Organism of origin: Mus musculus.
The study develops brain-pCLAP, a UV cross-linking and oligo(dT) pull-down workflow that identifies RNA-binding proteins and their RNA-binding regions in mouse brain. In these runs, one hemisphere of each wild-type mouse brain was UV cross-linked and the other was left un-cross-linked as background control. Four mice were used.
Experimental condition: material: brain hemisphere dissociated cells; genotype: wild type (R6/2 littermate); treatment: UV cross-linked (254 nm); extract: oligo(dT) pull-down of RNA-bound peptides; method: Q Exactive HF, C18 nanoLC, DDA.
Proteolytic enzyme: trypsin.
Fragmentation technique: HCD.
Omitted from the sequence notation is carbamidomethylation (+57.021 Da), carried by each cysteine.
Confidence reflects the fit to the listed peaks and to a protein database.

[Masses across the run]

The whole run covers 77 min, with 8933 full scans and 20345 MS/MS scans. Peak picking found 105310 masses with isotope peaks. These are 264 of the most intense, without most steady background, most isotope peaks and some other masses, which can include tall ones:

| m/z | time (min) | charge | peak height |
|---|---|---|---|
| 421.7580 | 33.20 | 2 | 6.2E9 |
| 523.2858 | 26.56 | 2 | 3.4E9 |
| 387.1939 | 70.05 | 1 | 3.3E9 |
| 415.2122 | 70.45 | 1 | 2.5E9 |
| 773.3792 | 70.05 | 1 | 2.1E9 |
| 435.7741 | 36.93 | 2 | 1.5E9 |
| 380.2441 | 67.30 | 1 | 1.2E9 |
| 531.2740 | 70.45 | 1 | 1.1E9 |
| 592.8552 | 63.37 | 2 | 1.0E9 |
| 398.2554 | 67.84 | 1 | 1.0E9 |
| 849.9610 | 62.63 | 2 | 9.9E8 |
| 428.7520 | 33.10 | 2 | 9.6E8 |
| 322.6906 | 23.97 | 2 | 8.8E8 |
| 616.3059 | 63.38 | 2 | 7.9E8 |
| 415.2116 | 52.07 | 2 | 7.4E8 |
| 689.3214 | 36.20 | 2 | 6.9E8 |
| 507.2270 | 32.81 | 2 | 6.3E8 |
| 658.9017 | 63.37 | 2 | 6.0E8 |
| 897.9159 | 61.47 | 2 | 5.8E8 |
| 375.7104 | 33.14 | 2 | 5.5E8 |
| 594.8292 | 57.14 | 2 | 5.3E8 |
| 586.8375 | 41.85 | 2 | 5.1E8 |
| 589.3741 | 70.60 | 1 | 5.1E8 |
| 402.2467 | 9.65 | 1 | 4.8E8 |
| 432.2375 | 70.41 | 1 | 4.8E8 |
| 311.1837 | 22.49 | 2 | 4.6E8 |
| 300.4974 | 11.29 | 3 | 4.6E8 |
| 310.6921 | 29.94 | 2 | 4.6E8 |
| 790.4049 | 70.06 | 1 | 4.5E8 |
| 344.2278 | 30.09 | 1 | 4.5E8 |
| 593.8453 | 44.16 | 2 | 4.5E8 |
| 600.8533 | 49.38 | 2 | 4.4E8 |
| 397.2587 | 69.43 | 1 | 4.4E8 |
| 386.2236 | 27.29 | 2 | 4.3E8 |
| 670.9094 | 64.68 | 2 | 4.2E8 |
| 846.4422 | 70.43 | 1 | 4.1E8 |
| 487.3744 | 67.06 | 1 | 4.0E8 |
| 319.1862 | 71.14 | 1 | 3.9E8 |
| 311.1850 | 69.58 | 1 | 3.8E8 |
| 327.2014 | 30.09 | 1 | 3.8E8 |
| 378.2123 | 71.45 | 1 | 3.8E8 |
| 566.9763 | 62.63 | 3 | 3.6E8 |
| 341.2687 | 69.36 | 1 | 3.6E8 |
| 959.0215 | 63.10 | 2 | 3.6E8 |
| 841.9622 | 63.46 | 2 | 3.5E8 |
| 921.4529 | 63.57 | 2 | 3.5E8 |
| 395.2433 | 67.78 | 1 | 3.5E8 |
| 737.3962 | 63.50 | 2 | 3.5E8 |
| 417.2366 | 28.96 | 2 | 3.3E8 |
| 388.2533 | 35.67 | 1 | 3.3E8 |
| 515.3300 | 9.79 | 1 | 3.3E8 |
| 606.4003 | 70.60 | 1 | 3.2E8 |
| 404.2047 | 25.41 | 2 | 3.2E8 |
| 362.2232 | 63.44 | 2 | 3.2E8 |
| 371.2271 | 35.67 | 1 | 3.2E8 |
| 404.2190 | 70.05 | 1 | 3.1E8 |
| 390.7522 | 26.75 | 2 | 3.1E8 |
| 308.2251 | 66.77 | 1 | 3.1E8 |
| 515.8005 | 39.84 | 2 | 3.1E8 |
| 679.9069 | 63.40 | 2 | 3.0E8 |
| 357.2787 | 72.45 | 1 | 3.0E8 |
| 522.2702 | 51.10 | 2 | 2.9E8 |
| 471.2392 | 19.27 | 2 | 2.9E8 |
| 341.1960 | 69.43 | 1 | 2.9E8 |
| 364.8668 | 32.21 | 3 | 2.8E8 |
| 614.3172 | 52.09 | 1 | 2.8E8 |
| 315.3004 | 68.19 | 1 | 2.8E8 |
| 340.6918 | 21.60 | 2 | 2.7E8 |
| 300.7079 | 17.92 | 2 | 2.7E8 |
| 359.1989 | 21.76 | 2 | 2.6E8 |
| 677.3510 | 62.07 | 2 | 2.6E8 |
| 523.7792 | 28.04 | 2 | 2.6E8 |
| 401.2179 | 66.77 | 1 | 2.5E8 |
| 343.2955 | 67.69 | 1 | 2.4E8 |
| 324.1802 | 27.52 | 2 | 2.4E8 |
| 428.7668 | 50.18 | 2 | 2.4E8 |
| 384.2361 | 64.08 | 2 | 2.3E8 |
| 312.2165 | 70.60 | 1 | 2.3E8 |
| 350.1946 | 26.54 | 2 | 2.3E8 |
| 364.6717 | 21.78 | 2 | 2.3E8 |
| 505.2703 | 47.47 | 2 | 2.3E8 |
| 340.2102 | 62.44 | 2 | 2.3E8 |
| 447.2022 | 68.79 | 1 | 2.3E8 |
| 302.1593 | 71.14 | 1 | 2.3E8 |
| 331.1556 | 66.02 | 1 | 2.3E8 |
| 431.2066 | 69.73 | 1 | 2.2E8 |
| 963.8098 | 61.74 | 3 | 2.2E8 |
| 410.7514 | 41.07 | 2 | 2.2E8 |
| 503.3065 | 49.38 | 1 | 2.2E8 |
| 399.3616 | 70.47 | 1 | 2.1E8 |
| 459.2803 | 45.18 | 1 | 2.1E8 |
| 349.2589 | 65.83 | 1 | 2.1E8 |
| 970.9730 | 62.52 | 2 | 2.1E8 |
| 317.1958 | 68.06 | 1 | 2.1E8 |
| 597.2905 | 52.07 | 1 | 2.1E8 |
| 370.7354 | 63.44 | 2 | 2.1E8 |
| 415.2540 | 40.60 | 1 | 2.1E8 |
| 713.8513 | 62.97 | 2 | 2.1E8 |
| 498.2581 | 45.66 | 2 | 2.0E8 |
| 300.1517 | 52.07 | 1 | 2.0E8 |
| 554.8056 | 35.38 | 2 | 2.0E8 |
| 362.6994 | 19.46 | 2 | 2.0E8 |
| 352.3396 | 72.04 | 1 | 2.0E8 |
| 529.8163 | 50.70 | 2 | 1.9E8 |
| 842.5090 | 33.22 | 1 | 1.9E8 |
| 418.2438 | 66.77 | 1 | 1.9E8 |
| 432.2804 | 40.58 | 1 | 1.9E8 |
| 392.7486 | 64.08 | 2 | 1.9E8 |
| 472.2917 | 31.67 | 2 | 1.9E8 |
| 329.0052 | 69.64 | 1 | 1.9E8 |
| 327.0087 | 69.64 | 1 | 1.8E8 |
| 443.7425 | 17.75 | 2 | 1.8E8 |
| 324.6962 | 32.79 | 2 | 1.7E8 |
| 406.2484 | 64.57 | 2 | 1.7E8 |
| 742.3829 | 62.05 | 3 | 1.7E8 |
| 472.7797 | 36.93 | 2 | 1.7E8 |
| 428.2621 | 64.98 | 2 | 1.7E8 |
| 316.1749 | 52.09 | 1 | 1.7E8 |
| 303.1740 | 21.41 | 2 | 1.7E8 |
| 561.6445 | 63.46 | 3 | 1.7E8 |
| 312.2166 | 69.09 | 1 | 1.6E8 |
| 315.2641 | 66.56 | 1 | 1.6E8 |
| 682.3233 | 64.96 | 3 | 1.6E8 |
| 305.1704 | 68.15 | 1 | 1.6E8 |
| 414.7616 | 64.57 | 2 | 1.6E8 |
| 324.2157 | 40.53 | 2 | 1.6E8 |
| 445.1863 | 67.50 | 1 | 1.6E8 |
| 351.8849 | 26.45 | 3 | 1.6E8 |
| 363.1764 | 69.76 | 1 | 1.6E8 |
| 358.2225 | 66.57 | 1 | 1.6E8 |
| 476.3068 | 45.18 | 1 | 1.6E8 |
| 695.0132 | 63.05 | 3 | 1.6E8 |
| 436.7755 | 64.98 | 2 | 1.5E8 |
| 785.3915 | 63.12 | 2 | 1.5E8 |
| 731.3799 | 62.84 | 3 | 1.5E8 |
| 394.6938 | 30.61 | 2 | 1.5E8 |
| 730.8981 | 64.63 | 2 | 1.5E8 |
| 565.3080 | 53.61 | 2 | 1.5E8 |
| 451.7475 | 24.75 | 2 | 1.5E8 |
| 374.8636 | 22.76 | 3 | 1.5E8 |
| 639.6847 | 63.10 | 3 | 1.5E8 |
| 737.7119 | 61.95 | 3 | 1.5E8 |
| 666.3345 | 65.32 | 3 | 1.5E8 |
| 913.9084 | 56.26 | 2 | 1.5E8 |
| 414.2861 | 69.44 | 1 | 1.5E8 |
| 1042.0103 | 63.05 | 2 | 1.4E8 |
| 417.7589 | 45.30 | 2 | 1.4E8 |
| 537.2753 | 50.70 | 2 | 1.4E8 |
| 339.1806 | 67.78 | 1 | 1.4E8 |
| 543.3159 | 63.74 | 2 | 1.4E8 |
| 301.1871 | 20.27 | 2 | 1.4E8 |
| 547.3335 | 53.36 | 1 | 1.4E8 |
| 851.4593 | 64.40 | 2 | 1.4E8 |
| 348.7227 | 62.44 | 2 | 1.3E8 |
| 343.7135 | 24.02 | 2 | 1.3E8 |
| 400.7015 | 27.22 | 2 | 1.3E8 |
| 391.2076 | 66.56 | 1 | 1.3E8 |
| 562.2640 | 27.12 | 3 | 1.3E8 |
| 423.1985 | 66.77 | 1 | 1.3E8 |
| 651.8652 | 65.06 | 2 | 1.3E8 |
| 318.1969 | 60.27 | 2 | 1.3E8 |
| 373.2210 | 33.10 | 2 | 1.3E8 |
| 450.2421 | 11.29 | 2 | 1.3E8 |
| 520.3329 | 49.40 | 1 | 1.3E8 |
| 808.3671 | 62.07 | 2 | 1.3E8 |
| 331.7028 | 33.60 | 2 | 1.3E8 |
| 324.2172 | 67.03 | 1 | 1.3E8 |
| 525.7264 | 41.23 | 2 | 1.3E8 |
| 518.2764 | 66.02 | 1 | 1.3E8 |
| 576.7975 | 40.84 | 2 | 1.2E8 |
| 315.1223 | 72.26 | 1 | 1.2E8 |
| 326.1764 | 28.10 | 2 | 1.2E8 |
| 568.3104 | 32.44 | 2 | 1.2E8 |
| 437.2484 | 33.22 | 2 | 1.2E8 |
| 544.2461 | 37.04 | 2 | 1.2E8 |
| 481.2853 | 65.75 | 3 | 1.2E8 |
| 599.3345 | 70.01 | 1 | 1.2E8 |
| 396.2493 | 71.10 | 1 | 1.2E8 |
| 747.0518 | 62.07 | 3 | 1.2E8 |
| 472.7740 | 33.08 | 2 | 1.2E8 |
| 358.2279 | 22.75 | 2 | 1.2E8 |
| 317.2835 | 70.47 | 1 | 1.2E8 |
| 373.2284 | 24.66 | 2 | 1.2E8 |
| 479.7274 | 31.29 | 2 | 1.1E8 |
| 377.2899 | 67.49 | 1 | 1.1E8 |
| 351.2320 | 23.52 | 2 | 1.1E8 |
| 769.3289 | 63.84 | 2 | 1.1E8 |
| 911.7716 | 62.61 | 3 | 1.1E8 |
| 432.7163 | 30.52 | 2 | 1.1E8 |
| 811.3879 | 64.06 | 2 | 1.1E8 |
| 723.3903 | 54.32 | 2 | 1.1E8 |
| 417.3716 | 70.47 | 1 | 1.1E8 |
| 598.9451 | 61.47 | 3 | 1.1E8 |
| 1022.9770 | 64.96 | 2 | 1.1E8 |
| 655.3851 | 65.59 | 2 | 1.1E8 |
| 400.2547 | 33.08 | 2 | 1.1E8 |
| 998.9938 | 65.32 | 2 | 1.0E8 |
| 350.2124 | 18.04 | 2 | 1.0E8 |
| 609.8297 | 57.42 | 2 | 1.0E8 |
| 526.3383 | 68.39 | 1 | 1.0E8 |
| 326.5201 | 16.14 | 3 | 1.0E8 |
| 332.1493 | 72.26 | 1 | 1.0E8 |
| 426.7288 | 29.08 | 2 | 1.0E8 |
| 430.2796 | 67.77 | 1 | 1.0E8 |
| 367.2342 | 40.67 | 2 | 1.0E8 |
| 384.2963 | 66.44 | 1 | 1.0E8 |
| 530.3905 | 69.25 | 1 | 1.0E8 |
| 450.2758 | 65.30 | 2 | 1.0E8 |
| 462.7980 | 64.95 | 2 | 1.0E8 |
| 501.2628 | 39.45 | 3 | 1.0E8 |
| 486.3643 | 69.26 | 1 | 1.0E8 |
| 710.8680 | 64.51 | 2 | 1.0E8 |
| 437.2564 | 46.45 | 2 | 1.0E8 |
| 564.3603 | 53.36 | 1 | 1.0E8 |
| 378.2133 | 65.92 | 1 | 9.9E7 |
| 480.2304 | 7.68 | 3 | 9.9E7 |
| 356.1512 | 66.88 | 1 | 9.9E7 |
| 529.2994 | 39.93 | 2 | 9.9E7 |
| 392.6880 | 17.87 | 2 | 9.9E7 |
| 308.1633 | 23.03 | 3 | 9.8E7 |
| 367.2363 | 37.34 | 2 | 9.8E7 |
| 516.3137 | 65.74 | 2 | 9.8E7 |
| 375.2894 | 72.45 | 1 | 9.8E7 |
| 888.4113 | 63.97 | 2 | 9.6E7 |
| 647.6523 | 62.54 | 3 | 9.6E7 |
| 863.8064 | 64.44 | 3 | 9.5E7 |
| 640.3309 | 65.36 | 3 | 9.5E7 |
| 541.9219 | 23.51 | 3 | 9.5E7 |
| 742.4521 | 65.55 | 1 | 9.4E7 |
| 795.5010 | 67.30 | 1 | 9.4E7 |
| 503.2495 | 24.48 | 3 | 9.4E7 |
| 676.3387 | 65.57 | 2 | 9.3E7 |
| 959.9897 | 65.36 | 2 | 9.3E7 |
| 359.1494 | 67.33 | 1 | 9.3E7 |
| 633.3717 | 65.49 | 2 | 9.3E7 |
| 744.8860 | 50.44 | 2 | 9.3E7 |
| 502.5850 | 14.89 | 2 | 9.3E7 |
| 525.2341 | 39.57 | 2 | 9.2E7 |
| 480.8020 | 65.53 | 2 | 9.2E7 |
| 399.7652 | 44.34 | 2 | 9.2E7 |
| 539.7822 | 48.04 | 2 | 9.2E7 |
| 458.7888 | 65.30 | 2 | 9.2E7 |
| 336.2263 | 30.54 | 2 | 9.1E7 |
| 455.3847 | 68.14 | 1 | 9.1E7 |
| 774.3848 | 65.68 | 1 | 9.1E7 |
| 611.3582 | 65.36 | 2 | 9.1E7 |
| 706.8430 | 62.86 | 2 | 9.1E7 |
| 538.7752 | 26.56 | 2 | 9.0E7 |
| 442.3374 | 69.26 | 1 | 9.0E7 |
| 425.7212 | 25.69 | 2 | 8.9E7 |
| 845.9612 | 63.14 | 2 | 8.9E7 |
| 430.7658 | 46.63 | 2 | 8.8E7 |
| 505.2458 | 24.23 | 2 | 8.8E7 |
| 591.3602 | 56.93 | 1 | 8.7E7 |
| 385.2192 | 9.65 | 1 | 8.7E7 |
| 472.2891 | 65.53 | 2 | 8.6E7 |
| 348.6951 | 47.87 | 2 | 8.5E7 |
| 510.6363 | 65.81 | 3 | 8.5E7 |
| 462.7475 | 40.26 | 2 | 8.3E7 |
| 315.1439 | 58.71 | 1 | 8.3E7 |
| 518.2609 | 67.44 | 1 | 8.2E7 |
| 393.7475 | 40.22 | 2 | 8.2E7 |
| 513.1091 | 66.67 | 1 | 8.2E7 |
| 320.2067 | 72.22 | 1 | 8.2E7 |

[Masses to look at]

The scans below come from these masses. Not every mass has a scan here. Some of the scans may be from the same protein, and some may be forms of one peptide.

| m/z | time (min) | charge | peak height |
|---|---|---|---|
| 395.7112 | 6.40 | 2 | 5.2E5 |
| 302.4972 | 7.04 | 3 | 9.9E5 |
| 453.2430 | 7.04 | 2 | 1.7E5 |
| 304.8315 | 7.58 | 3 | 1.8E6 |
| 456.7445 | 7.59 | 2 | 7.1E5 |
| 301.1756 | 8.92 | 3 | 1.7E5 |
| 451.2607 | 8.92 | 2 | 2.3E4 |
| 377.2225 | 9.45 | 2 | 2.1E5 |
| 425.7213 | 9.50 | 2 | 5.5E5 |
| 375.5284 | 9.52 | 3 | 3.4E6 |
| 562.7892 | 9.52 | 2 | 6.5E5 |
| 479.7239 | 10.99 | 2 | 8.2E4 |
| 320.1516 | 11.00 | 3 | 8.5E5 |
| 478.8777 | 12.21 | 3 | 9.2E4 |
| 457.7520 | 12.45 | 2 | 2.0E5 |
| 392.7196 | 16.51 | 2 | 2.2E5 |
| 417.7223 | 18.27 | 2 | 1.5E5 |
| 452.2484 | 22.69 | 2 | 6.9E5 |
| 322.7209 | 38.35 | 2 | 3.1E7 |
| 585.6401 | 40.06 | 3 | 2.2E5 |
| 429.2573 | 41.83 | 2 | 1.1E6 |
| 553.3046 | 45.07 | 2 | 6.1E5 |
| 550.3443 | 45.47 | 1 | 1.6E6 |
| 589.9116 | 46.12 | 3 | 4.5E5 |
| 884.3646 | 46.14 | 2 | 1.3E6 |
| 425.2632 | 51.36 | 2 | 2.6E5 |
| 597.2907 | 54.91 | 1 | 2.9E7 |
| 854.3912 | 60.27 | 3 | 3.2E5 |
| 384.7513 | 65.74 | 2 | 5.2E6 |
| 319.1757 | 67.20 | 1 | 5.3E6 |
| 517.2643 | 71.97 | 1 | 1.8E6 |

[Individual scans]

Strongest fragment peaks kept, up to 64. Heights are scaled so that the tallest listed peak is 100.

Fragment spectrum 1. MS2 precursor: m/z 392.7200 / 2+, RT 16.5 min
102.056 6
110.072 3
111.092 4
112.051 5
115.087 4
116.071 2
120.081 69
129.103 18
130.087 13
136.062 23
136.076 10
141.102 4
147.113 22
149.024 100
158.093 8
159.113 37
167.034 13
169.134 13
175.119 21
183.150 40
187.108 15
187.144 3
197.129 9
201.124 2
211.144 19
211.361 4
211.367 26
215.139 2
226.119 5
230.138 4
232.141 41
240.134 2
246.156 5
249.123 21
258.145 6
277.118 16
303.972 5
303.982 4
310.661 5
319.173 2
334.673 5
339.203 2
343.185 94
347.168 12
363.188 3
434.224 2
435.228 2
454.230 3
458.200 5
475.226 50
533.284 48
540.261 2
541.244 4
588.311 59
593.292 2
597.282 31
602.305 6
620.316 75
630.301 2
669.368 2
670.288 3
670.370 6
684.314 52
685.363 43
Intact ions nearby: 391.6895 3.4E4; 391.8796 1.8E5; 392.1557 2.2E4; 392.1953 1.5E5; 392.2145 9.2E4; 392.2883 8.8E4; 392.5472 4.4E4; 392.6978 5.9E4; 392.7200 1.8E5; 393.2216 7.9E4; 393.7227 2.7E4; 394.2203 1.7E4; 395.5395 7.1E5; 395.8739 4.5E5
Top candidate: VPLQDGR
Probability: 0.99
Marked peaks:
158.093  y1-NH3
169.134  a2
175.119  y1
197.129  b2
232.141  y2
334.673  y6-NH3 2+
339.203  int PLQ
343.185  y6 2+
347.168  y3
454.230  int PLQD
458.200  y4-NH3
475.226  y4
588.311  y5
593.292  b6-NH3
685.363  y6

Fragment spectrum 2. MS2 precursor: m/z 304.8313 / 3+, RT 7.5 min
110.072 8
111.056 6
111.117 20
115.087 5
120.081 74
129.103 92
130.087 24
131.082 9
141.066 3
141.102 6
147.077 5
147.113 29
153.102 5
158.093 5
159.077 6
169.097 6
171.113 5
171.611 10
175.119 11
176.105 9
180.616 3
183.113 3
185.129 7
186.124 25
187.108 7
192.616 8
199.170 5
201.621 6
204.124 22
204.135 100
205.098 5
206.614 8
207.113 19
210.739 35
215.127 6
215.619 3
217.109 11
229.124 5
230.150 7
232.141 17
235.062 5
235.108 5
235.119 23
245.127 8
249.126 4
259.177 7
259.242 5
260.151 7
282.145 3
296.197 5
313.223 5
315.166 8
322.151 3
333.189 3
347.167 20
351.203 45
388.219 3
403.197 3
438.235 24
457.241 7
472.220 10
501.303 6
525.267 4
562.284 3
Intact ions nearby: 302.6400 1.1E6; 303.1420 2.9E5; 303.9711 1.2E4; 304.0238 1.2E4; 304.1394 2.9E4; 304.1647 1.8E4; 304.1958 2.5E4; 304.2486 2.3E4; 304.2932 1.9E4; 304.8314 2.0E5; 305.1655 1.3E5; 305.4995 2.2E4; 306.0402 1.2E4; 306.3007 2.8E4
Top candidate: TKGTSSFGK
Probability: 0.99
Marked peaks:
120.081  imm. F
129.103  y1-H2O
130.087  y1-NH3
131.082  int GT-CO
141.066  int GT-H2O
147.113  y1
159.077  int GT
176.105  y3 2+
186.124  y2-H2O
187.108  y2-NH3
204.135  y2
205.098  int FG
207.113  int SF-CO
229.124  b5-H2O 2+
230.150  b2
235.108  int SF
259.177  a3
351.203  y3
388.219  b4
438.235  y4
457.241  b5-H2O
525.267  y5
562.284  b6

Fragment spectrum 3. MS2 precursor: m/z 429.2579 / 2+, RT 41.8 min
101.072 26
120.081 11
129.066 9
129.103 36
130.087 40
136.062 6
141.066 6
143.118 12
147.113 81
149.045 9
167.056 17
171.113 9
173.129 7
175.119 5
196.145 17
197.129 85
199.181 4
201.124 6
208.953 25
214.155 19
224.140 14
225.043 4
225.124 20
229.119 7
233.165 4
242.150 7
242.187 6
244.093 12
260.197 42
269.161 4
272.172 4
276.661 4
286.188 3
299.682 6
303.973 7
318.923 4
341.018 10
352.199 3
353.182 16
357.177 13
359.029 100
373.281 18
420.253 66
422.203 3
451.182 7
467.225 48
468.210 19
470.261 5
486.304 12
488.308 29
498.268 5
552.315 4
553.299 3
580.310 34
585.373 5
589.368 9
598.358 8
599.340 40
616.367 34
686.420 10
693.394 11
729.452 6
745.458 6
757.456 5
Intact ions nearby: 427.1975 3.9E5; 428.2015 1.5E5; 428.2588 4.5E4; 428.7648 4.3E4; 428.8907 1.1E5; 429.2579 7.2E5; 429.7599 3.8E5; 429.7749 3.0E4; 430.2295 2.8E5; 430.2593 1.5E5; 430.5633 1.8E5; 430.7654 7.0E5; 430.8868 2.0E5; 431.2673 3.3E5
Top candidate: QLQDILK
Probability: 0.99
Marked peaks:
101.072  a1
129.103  y1-H2O
130.087  y1-NH3
147.113  y1
201.124  int DI-CO
214.155  a2
224.140  b2-H2O
225.124  b2-NH3
229.119  int DI
242.150  b2
242.187  y2-H2O
244.093  int QD
260.197  y2
299.682  y5-H2O 2+
352.199  b3-H2O
353.182  b3-NH3
357.177  int LQD
373.281  y3
420.253  prec-H2O 2+
467.225  b4-H2O
468.210  b4-NH3
470.261  int LQDI
488.308  y4
580.310  b5-H2O
598.358  y5-H2O
599.340  y5-NH3
616.367  y5
693.394  b6-H2O
729.452  y6

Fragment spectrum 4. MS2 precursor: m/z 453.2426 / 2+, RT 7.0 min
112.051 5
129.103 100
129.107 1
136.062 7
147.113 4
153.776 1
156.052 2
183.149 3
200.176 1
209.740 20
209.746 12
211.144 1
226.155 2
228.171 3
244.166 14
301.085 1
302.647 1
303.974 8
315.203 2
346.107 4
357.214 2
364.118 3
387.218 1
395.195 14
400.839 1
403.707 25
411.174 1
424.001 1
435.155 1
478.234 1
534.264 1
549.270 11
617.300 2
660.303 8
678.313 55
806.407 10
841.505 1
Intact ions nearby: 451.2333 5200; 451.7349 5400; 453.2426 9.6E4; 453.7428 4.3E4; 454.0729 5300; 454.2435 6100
Top candidate: VKEAM(diox)APK
Probability: 0.90
Marked peaks:
129.103  y1-H2O
147.113  y1
200.176  a2
211.144  b2-NH3
226.155  y2-H2O
228.171  b2
244.166  y2
315.203  y3
346.107  int EAM(diox)-H2O
357.214  b3
364.118  int EAM(diox)
395.195  y7-NH3 2+
403.707  y7 2+
435.155  int EAM(diox)A
478.234  y4
549.270  y5
660.303  y6-H2O
678.313  y6
806.407  y7

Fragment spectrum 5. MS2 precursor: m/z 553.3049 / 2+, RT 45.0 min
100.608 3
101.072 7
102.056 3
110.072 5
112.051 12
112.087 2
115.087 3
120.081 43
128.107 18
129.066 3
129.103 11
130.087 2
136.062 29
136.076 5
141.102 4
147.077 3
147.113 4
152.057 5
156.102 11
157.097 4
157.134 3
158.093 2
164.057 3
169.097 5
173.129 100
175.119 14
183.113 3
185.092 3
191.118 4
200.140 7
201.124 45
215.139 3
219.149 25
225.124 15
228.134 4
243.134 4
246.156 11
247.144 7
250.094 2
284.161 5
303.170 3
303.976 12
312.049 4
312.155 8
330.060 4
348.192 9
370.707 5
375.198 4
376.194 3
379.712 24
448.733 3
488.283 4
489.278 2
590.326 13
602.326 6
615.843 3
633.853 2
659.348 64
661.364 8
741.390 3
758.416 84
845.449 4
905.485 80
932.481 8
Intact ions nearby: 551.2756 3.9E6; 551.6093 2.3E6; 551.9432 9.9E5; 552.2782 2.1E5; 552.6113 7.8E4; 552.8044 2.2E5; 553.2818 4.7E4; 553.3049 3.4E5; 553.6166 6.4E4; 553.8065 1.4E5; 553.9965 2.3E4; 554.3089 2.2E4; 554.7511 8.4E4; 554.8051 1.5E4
Top candidate: TVFVGNLEAR
Probability: 0.99
Marked peaks:
102.056  imm. E
112.087  imm. R-NH3
120.081  imm. F
129.103  int VG-CO
157.097  int VG
158.093  y1-NH3
173.129  a2
175.119  y1
183.113  b2-H2O
200.140  int NL-CO
201.124  b2
215.139  int LE-CO
219.149  int VF-CO
225.124  int LE-H2O
228.134  int NL
243.134  int LE
246.156  y2
247.144  int VF
348.192  b3
370.707  y7-H2O 2+
375.198  y3
379.712  y7 2+
488.283  y4
602.326  y5
659.348  y6
741.390  y7-NH3
758.416  y7
905.485  y8

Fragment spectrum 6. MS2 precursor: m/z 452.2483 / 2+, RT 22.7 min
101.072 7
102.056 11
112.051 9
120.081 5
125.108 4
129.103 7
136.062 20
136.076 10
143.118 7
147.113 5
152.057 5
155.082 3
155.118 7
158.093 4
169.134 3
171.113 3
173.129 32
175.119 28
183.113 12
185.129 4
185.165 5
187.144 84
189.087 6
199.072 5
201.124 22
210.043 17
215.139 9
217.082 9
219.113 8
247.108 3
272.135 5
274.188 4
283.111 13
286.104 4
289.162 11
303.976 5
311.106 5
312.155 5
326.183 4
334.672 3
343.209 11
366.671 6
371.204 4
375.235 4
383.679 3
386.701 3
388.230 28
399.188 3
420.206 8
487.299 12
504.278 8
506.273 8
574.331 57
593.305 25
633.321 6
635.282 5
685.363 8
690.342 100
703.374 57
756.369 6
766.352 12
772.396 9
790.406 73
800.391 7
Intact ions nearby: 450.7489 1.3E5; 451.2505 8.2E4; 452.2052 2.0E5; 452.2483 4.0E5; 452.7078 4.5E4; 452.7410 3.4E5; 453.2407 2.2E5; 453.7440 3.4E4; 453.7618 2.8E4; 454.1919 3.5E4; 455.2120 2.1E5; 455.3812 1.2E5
Top candidate: LSESVVNR
Probability: 0.99
Marked peaks:
102.056  imm. E
158.093  y1-NH3
173.129  a2
175.119  y1
183.113  b2-H2O
189.087  int SE-CO
199.072  int SE-H2O
201.124  b2
217.082  int SE
272.135  y2-NH3
289.162  y2
312.155  b3-H2O
371.204  y3-NH3
386.701  y7-H2O 2+
388.230  y3
399.188  b4-H2O
487.299  y4
574.331  y5
685.363  y6-H2O
703.374  y6
772.396  y7-H2O
790.406  y7
Looks chimeric with: M(ox)YSYPAR (2+, m/z 452.21): b2 311.106, y3 343.209, y4 506.273, y5 593.305, y6 756.369

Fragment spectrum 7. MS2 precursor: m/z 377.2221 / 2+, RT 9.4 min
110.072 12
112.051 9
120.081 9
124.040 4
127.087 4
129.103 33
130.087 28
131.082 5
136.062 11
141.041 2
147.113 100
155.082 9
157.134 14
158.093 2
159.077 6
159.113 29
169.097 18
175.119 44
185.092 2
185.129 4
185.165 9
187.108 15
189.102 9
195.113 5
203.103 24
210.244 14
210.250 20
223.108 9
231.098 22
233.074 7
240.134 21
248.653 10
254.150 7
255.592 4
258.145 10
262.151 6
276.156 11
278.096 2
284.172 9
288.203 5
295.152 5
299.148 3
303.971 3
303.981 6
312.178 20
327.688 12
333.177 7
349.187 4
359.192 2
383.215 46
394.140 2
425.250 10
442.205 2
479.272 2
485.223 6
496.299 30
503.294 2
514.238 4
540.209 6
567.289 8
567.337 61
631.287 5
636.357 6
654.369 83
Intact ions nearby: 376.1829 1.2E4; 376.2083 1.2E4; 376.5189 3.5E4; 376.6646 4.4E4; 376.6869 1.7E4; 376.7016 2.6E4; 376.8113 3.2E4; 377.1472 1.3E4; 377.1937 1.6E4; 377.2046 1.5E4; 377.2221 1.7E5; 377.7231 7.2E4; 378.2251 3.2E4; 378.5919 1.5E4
Top candidate: VSAIAHR
Probability: 0.99
Marked peaks:
110.072  imm. H
131.082  int SA-CO
157.134  int AI-CO
158.093  y1-NH3
159.077  int SA
159.113  a2
169.097  b2-H2O
175.119  y1
185.129  int AI
187.108  b2
240.134  b3-H2O
248.653  y4 2+
258.145  b3
284.172  y5 2+
295.152  y2-NH3
312.178  y2
327.688  y6 2+
383.215  y3
479.272  y4-NH3
496.299  y4
567.337  y5
636.357  y6-H2O
654.369  y6

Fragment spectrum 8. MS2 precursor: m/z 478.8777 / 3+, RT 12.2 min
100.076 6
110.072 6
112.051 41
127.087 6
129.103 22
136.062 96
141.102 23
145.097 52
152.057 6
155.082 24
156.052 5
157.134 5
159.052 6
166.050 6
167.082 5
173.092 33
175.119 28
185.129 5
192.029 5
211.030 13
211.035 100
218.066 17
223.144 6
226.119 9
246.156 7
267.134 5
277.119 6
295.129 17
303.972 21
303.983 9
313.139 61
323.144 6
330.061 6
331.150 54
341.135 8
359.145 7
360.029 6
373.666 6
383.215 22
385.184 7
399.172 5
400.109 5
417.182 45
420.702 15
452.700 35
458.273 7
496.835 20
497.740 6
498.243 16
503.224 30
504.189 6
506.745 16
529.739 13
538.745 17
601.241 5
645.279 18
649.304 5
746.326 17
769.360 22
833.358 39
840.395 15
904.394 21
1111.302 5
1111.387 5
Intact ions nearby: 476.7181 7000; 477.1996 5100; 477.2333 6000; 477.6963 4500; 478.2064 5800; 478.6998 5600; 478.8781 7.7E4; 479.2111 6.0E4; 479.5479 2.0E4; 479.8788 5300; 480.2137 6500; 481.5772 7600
Top candidate: unknown

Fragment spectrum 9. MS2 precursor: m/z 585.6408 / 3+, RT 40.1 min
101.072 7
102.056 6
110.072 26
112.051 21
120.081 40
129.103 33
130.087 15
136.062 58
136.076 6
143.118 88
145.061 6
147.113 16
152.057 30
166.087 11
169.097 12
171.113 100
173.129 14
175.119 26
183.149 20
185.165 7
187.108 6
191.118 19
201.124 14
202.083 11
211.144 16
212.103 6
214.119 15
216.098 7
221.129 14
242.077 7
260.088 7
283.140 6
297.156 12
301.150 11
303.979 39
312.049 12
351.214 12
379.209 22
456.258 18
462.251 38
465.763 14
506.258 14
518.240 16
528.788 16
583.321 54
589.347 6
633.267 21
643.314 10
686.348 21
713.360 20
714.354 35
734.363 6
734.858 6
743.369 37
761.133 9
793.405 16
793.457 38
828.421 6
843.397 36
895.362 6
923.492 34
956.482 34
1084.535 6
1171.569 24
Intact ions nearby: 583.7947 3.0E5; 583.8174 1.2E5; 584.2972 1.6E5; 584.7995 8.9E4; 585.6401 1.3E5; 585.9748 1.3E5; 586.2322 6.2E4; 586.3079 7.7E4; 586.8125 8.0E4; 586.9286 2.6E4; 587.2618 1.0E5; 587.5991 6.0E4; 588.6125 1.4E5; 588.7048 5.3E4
Top candidate: VAVNSLSQLEAHNTGSK
Probability: 0.99
Marked peaks:
101.072  imm. Q
102.056  imm. E
110.072  imm. H
129.103  y1-H2O
130.087  y1-NH3
143.118  a2
147.113  y1
171.113  b2
283.140  int VNS-H2O
301.150  int VNS
506.258  y5
643.314  y6
686.348  y13 2+
714.354  y7
734.363  y14-H2O 2+
734.858  y14-NH3 2+
743.369  y14 2+
828.421  y16 2+
843.397  y8
956.482  y9
1084.535  y10
1171.569  y11

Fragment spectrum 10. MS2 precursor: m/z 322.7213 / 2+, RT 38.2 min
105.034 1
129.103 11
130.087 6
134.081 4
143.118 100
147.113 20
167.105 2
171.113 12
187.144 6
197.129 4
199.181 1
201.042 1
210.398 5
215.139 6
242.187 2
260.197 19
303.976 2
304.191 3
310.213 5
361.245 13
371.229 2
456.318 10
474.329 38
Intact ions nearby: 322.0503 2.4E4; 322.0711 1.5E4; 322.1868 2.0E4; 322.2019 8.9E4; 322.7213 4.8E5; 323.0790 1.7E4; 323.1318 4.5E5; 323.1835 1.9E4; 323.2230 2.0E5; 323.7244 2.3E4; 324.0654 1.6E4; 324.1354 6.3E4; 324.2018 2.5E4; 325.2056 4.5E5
Top candidate: unidentified

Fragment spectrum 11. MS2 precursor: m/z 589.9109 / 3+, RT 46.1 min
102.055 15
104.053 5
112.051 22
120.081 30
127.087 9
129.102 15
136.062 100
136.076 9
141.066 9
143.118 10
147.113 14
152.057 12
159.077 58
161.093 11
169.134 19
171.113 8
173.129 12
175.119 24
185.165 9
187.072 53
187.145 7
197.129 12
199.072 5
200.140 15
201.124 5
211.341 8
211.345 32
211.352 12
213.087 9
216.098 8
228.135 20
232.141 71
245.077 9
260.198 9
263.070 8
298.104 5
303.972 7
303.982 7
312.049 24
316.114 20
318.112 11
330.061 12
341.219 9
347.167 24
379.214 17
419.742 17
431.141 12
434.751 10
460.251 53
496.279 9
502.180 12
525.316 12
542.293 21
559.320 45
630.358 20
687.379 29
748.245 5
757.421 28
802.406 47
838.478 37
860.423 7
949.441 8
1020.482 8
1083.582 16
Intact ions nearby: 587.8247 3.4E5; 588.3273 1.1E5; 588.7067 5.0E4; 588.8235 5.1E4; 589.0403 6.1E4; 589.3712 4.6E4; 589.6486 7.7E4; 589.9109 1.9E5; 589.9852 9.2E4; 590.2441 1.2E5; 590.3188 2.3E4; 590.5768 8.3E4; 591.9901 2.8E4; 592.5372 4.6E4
Top candidate: DAEDAMDAM(ox)DGAVLDGR
Probability: 0.99
Marked peaks:
102.055  imm. E
104.053  imm. M
143.118  int AV-CO
159.077  a2
171.113  int AV
175.119  y1
187.072  b2
228.135  int GAV
232.141  y2
245.077  int ED
263.070  int M(ox)D
298.104  b3-H2O
316.114  b3
318.112  int DAM
341.219  int GAVL
347.167  y3
431.141  b4
460.251  y4
502.180  b5
542.293  y5-NH3
559.320  y5
630.358  y6
687.379  y7
748.245  b7
802.406  y8
949.441  y9
1020.482  y10

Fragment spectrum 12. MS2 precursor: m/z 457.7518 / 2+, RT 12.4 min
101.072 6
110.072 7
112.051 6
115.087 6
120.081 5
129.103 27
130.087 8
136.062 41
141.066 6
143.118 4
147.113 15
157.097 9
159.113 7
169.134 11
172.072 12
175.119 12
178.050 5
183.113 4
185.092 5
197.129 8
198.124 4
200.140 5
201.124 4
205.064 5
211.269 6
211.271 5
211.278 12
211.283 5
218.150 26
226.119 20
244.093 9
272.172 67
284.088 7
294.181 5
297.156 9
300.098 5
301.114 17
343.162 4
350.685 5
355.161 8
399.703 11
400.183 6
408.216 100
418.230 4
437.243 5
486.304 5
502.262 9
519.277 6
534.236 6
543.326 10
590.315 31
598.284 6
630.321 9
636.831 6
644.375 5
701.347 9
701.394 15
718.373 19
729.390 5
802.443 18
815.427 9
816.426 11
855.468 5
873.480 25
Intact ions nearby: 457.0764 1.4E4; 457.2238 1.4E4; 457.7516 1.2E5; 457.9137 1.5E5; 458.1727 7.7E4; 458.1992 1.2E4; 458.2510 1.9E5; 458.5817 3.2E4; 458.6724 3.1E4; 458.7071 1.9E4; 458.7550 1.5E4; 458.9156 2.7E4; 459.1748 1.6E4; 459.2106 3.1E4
Top candidate: VPQATAEAK
Probability: 0.99
Marked peaks:
101.072  imm. Q
129.103  y1-H2O
130.087  y1-NH3
147.113  y1
169.134  a2
197.129  b2
200.140  y2-H2O
201.124  y2-NH3
218.150  y2
297.156  int PQA
350.685  y7-H2O 2+
399.703  y8-NH3 2+
408.216  y8 2+
418.230  y4
519.277  y5
590.315  y6
598.284  int PQATAE
701.347  y7-NH3
718.373  y7
815.427  y8
Looks chimeric with: VGNEVATGTGPNKK (3+, m/z 457.91): b2 157.097, b4 400.183, y4 486.304, y5 543.326, y6 644.375, y7 701.394, y8 802.443, y9 873.480

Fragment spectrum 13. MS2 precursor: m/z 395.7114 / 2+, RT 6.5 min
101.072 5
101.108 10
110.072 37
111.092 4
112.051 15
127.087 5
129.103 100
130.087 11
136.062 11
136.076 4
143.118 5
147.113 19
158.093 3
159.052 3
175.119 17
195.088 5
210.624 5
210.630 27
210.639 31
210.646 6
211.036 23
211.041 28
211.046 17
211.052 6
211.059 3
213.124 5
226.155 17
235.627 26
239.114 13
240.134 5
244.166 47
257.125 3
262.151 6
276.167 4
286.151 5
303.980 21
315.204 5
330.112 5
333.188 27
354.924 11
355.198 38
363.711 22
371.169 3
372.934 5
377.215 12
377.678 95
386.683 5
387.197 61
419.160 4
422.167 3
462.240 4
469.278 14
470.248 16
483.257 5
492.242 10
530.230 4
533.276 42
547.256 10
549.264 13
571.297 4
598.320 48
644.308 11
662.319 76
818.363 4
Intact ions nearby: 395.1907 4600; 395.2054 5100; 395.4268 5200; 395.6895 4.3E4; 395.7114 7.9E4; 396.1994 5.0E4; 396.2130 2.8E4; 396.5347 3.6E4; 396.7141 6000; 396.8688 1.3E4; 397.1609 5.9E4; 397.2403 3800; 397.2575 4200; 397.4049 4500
Compared with scan 4, this peptide measures about 115.06 Da lighter. Recurring here: that scan's y1, y2 and y3.
Top candidate: KEAM(ox)APK
Probability: 0.99
Marked peaks:
101.108  a1
129.103  y1-H2O
130.087  y1-NH3
147.113  y1
226.155  y2-H2O
240.134  b2-H2O
244.166  y2
315.204  y3
363.711  prec-CH4SO 2+
387.197  prec-NH3 2+
419.160  int EAM(ox)A
462.240  y4
469.278  y5-CH4SO
483.257  b5-CH4SO
530.230  b5-NH3
533.276  y5
547.256  b5
598.320  y6-CH4SO
644.308  b6
662.319  y6

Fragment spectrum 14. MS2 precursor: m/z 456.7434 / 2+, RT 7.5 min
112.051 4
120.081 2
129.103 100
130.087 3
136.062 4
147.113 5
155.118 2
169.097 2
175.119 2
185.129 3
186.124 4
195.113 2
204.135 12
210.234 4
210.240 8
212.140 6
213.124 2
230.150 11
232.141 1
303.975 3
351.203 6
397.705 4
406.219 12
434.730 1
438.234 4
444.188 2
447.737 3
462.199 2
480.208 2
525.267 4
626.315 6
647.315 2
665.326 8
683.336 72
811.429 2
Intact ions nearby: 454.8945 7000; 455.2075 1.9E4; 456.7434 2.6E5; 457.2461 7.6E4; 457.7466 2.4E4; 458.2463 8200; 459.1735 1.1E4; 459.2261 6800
The same neutral mass as scan 2, in a different charge state and at about the same time. The peaks in common include that scan's b2, y1, y2, y3, y4 and y5.
Top candidate: TKGTSSFGK
Probability: 0.99
Marked peaks:
120.081  imm. F
129.103  y1-H2O
130.087  y1-NH3
147.113  y1
186.124  y2-H2O
204.135  y2
212.140  b2-H2O
213.124  b2-NH3
230.150  b2
351.203  y3
397.705  y8-NH3 2+
406.219  y8 2+
438.234  y4
447.737  prec-H2O 2+
525.267  y5
626.315  y6
665.326  y7-H2O
683.336  y7
811.429  y8

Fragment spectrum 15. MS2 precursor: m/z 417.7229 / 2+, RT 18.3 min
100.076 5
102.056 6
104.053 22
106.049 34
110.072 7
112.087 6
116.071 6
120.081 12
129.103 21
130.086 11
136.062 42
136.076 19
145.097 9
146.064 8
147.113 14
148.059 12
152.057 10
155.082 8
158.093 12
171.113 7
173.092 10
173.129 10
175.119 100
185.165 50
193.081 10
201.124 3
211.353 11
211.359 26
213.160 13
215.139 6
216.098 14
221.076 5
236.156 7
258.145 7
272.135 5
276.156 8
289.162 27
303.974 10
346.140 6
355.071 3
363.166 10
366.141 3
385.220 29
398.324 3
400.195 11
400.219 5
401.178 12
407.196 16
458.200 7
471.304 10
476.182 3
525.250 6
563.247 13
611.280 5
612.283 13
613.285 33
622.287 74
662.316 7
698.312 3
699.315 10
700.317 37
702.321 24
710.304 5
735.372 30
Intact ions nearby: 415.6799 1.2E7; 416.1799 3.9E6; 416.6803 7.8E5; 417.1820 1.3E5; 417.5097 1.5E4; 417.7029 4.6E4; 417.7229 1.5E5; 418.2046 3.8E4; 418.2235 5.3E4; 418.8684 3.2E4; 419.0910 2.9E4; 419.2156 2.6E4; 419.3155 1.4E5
Top candidate: VLSQMEK
Probability: 0.98
Marked peaks:
102.056  imm. E
104.053  imm. M
129.103  y1-H2O
130.086  y1-NH3
147.113  y1
185.165  a2
213.160  b2
258.145  y2-H2O
276.156  y2
407.196  y3
476.182  int SQME
622.287  y5
735.372  y6

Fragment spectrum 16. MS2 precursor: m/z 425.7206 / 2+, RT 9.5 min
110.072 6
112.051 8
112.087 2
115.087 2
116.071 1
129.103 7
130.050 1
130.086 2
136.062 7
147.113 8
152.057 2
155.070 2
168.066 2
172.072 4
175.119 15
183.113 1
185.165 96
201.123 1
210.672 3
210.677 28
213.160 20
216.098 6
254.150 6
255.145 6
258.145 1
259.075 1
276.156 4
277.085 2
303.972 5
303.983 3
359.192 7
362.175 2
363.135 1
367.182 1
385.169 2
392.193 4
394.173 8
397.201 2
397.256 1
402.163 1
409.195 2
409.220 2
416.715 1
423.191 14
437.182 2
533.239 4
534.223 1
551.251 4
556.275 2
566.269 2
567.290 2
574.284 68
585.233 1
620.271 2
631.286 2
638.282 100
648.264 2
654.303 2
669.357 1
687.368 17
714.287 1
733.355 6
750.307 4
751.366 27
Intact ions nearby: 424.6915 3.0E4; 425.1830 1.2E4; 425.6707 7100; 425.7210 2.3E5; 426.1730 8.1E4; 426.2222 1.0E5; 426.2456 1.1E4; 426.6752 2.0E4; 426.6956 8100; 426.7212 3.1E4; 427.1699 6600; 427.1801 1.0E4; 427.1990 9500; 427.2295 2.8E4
Compared with scan 15, this peptide measures about 16.00 Da heavier. Recurring here: scan 15's b2, y1 and y2. Moved by the same mass: that scan's y3 to 423.191, y5 to 638.282, y6 to 751.366.
Top candidate: VLSQM(ox)EK
Probability: 0.99
Marked peaks:
129.103  y1-H2O
130.086  y1-NH3
147.113  y1
183.113  int LS-H2O
185.165  a2
201.123  int LS
213.160  b2
216.098  int SQ
258.145  y2-H2O
259.075  int M(ox)E-H2O
276.156  y2
277.085  int M(ox)E
359.192  y3-CH4SO
363.135  int SQM(ox)
367.182  y6-H2O 2+
416.715  prec-H2O 2+
423.191  y3
533.239  y4-H2O
534.223  y4-NH3
551.251  y4
574.284  y5-CH4SO
620.271  y5-H2O
638.282  y5
687.368  y6-CH4SO
733.355  y6-H2O
751.366  y6

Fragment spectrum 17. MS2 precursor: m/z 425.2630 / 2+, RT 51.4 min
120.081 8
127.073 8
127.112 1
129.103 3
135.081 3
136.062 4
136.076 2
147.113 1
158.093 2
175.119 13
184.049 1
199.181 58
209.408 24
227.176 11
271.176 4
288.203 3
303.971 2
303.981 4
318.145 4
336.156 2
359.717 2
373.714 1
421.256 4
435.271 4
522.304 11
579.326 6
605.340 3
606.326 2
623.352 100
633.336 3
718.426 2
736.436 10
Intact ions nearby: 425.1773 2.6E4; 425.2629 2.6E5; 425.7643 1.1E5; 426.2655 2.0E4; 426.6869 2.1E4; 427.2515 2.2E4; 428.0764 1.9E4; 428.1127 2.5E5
Top candidate: LITSFIR
Probability: 0.99
Marked peaks:
120.081  imm. F
158.093  y1-NH3
175.119  y1
199.181  a2
227.176  b2
271.176  y2-NH3
288.203  y2
318.145  int TSF-H2O
336.156  int TSF
359.717  y6-H2O 2+
435.271  y3
522.304  y4
605.340  y5-H2O
606.326  y5-NH3
623.352  y5
718.426  y6-H2O
736.436  y6

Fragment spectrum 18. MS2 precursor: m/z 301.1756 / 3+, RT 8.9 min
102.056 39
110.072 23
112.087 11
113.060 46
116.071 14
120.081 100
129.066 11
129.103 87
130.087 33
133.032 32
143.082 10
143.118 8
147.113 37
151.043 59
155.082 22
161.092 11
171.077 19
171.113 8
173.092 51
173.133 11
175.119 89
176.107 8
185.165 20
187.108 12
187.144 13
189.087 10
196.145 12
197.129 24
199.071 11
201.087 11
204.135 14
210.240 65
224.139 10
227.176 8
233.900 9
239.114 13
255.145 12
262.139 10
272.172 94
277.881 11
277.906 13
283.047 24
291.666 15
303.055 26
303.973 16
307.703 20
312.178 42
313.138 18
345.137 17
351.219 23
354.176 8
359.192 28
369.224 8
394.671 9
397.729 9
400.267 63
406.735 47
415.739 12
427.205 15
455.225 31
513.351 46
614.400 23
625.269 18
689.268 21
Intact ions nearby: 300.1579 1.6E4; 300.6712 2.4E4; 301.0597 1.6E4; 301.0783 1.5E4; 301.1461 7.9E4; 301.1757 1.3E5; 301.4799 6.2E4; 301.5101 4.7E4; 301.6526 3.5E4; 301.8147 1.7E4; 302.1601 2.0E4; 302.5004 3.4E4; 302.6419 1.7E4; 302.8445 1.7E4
Top candidate: AESTIKPR
Probability: 0.99
Marked peaks:
102.056  imm. E
112.087  imm. R-NH3
173.092  a2
175.119  y1
201.087  b2
255.145  y2-NH3
272.172  y2
307.703  y5 2+
351.219  y6 2+
400.267  y3
406.735  y7-H2O 2+
415.739  y7 2+
513.351  y4
614.400  y5

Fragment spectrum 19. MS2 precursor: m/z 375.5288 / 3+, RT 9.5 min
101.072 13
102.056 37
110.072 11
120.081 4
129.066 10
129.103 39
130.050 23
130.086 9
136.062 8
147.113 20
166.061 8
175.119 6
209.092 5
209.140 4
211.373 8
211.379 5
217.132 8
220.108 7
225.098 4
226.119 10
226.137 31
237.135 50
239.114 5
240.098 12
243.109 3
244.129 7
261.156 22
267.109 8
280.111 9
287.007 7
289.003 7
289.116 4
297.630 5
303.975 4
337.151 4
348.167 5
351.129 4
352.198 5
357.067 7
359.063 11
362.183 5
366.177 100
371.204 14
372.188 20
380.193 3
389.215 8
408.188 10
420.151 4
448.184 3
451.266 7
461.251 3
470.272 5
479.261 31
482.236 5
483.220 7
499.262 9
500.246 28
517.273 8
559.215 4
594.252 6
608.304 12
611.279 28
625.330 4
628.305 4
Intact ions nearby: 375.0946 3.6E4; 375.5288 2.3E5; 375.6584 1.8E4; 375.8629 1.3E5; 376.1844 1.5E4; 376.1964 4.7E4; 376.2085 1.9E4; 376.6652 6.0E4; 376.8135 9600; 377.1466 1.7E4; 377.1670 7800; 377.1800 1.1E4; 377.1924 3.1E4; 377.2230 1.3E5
Top candidate: VHELEQQNK
Probability: 0.99
Marked peaks:
101.072  imm. Q
102.056  imm. E
110.072  imm. H
129.103  y1-H2O
130.086  y1-NH3
147.113  y1
209.140  a2
237.135  b2
239.114  int HE-CO
243.109  int QN
244.129  y2-NH3
261.156  y2
267.109  int HE
348.167  b3-H2O
362.183  int HEL-H2O
366.177  b3
371.204  y3-H2O
372.188  y3-NH3
380.193  int HEL
389.215  y3
451.266  a4
461.251  b4-H2O
479.261  b4
499.262  y4-H2O
500.246  y4-NH3
517.273  y4
608.304  b5
628.305  y5-H2O

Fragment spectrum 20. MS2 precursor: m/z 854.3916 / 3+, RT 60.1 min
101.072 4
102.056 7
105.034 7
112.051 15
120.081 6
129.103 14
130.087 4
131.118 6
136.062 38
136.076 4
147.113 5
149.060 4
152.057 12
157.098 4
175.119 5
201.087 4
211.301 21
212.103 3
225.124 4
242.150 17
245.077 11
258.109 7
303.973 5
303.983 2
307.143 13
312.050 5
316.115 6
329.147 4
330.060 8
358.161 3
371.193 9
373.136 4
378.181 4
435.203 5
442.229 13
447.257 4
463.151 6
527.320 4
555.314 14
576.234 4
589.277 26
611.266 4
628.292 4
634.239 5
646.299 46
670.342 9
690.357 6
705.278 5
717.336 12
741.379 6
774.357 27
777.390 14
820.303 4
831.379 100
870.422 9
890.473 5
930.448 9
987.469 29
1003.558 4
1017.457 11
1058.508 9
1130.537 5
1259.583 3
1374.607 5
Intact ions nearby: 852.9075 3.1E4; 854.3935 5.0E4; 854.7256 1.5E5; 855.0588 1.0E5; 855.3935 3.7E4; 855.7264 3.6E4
Top candidate: LQEALDAEM(ox)LEDEAGVGGAGPGGACK
Probability: 0.99
Marked peaks:
101.072  imm. Q
102.056  imm. E
129.103  y1-H2O
130.087  y1-NH3
147.113  y1
157.098  int GV
201.087  int EA
212.103  int GPG
225.124  b2-NH3
242.150  b2
245.077  int ED
258.109  int QE
307.143  y2
316.115  int DAE
329.147  int QEA
358.161  int LED
371.193  b3
373.136  int DEAG
378.181  y3
435.203  y4
442.229  b4
463.151  int DAEM(ox)
527.320  a5
555.314  b5
589.277  y6
646.299  y7
670.342  b6
717.336  y8
741.379  b7
774.357  y9
831.379  y10
870.422  b8
930.448  y11
987.469  y12
1017.457  b9
1058.508  y13
1130.537  b10
1259.583  b11
1374.607  b12

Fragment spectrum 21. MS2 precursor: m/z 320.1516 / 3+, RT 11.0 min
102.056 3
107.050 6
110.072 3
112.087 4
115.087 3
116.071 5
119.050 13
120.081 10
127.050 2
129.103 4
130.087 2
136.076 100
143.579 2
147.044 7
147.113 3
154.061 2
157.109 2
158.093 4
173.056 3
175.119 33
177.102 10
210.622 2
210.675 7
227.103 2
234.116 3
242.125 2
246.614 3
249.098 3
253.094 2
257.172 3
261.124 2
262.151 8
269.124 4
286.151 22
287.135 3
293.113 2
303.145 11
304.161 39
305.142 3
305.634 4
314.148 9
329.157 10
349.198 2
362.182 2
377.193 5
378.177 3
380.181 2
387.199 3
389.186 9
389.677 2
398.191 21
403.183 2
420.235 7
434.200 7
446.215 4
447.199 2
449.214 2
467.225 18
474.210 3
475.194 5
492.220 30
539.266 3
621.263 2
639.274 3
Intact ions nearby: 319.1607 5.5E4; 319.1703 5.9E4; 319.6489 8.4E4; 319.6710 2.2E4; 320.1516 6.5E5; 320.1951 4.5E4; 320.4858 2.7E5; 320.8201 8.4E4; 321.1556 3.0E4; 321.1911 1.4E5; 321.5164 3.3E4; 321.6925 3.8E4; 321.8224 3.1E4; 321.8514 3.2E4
Top candidate: YRGDYER
Probability: 0.99
Marked peaks:
102.056  imm. E
112.087  imm. R-NH3
136.076  imm. Y
143.579  y2-H2O 2+
157.109  y1-H2O
158.093  y1-NH3
173.056  int GD
175.119  y1
234.116  y3 2+
246.614  b4 2+
286.151  y2-H2O
287.135  y2-NH3
293.113  int YE
303.145  b2-NH3
304.161  y2
314.148  prec-H2O 3+
329.157  int RGD
349.198  a3
377.193  b3
389.186  y6-H2O 2+
389.677  y6-NH3 2+
398.191  y6 2+
449.214  y3-H2O
467.225  y3
474.210  b4-H2O
475.194  b4-NH3
492.220  b4
621.263  y5-H2O
639.274  y5

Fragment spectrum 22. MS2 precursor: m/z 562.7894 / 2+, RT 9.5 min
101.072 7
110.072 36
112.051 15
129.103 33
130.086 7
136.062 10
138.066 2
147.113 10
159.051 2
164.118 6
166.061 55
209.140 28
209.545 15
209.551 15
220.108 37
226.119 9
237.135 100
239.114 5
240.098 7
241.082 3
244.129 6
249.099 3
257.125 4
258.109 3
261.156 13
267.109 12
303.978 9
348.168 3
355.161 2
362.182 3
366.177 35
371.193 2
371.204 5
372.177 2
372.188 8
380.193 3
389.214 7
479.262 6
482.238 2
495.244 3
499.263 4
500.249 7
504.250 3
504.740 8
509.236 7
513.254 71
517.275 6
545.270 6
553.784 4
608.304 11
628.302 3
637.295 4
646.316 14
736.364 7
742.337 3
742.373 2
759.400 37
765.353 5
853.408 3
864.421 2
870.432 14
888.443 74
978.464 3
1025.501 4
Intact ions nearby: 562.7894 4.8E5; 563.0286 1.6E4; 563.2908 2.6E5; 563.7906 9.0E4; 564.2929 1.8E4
The same neutral mass as scan 19, at another charge and at about the same time. The peaks in common include scan 19's b2, b3, b4, b5, y1, y2, y3 and y4.
Top candidate: VHELEQQNK
Probability: 0.99
Marked peaks:
101.072  imm. Q
110.072  imm. H
129.103  y1-H2O
130.086  y1-NH3
147.113  y1
209.140  a2
237.135  b2
239.114  int HE-CO
240.098  int EQ-H2O
244.129  y2-NH3
249.099  int HE-H2O
257.125  int QQ
258.109  int EQ
261.156  y2
267.109  int HE
348.168  b3-H2O
362.182  int HEL-H2O
366.177  b3
371.193  int LEQ
371.204  y3-H2O
372.177  int ELE
372.188  y3-NH3
380.193  int HEL
389.214  y3
479.262  b4
499.263  y4-H2O
500.249  y4-NH3
504.250  y8-H2O 2+
504.740  y8-NH3 2+
509.236  int HELE
513.254  y8 2+
517.275  y4
553.784  prec-H2O 2+
608.304  b5
628.302  y5-H2O
646.316  y5
736.364  b6
742.373  y6-NH3
759.400  y6
864.421  b7
870.432  y7-H2O
888.443  y7
978.464  b8
1025.501  y8

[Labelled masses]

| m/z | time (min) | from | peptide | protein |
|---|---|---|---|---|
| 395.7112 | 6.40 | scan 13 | KEAM(ox)APK | CSN2 of Bos taurus, a contaminant |
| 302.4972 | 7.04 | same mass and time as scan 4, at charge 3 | VKEAM(diox)APK | CSN2 of Bos taurus, a contaminant |
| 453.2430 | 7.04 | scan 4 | VKEAM(diox)APK | CSN2 of Bos taurus, a contaminant |
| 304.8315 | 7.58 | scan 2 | TKGTSSFGK | Rpl37 |
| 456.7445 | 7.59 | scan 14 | TKGTSSFGK | Rpl37 |
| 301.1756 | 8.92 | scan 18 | AESTIKPR | Chchd6 |
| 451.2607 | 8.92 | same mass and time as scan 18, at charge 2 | AESTIKPR | Chchd6 |
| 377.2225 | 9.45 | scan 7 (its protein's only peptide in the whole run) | VSAIAHR | Gde1 (rests on one peptide) |
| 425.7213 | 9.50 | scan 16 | VLSQM(ox)EK | Got1 |
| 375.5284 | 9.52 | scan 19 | VHELEQQNK | Nefl |
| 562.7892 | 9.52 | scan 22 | VHELEQQNK | Nefl |
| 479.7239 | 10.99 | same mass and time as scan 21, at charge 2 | YRGDYER | Hnrnpul2 |
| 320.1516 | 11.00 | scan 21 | YRGDYER | Hnrnpul2 |
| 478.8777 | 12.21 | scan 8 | no label | - |
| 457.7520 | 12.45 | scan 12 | VPQATAEAK | Cend1 |
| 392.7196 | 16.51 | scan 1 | VPLQDGR | R3hdm2 |
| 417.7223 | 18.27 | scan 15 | VLSQMEK | Got1 |
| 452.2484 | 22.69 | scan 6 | LSESVVNR | Chchd6 |
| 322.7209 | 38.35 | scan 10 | no label | - |
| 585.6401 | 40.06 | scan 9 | VAVNSLSQLEAHNTGSK | Znf385b |
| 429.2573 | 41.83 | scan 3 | QLQDILK | Rogdi |
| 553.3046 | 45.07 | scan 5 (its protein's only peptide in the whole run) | TVFVGNLEAR | Rbm11 (rests on one peptide) |
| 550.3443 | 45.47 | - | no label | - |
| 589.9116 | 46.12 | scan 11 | DAEDAMDAM(ox)DGAVLDGR | Srsf2 |
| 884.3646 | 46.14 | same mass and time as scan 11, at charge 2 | DAEDAMDAM(ox)DGAVLDGR | Srsf2 |
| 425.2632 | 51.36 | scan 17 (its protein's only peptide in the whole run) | LITSFIR | Prex2 (rests on one peptide) |
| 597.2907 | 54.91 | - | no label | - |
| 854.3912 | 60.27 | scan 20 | LQEALDAEM(ox)LEDEAGVGGAGPGGACK | Hnrnpul2 |
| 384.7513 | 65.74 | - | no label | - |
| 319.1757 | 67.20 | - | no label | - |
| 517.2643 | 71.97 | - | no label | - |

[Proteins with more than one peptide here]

- Scans 4 and 13: 2 peptides of Beta-casein (CSN2, P02666, Bos taurus), a common contaminant. These scans cover residues 113-120 of its 224 residues.
- Scans 6 and 18: 2 peptides of MICOS complex subunit Mic25 (Chchd6, Q91VN4). These scans cover residues 30-37 and 222-229 of its 273 residues.
- Scans 20 and 21: 2 peptides of Heterogeneous nuclear ribonucleoprotein U-like protein 2 (Hnrnpul2, Q00PI9). These scans cover residues 33-58 and 692-698 of its 745 residues.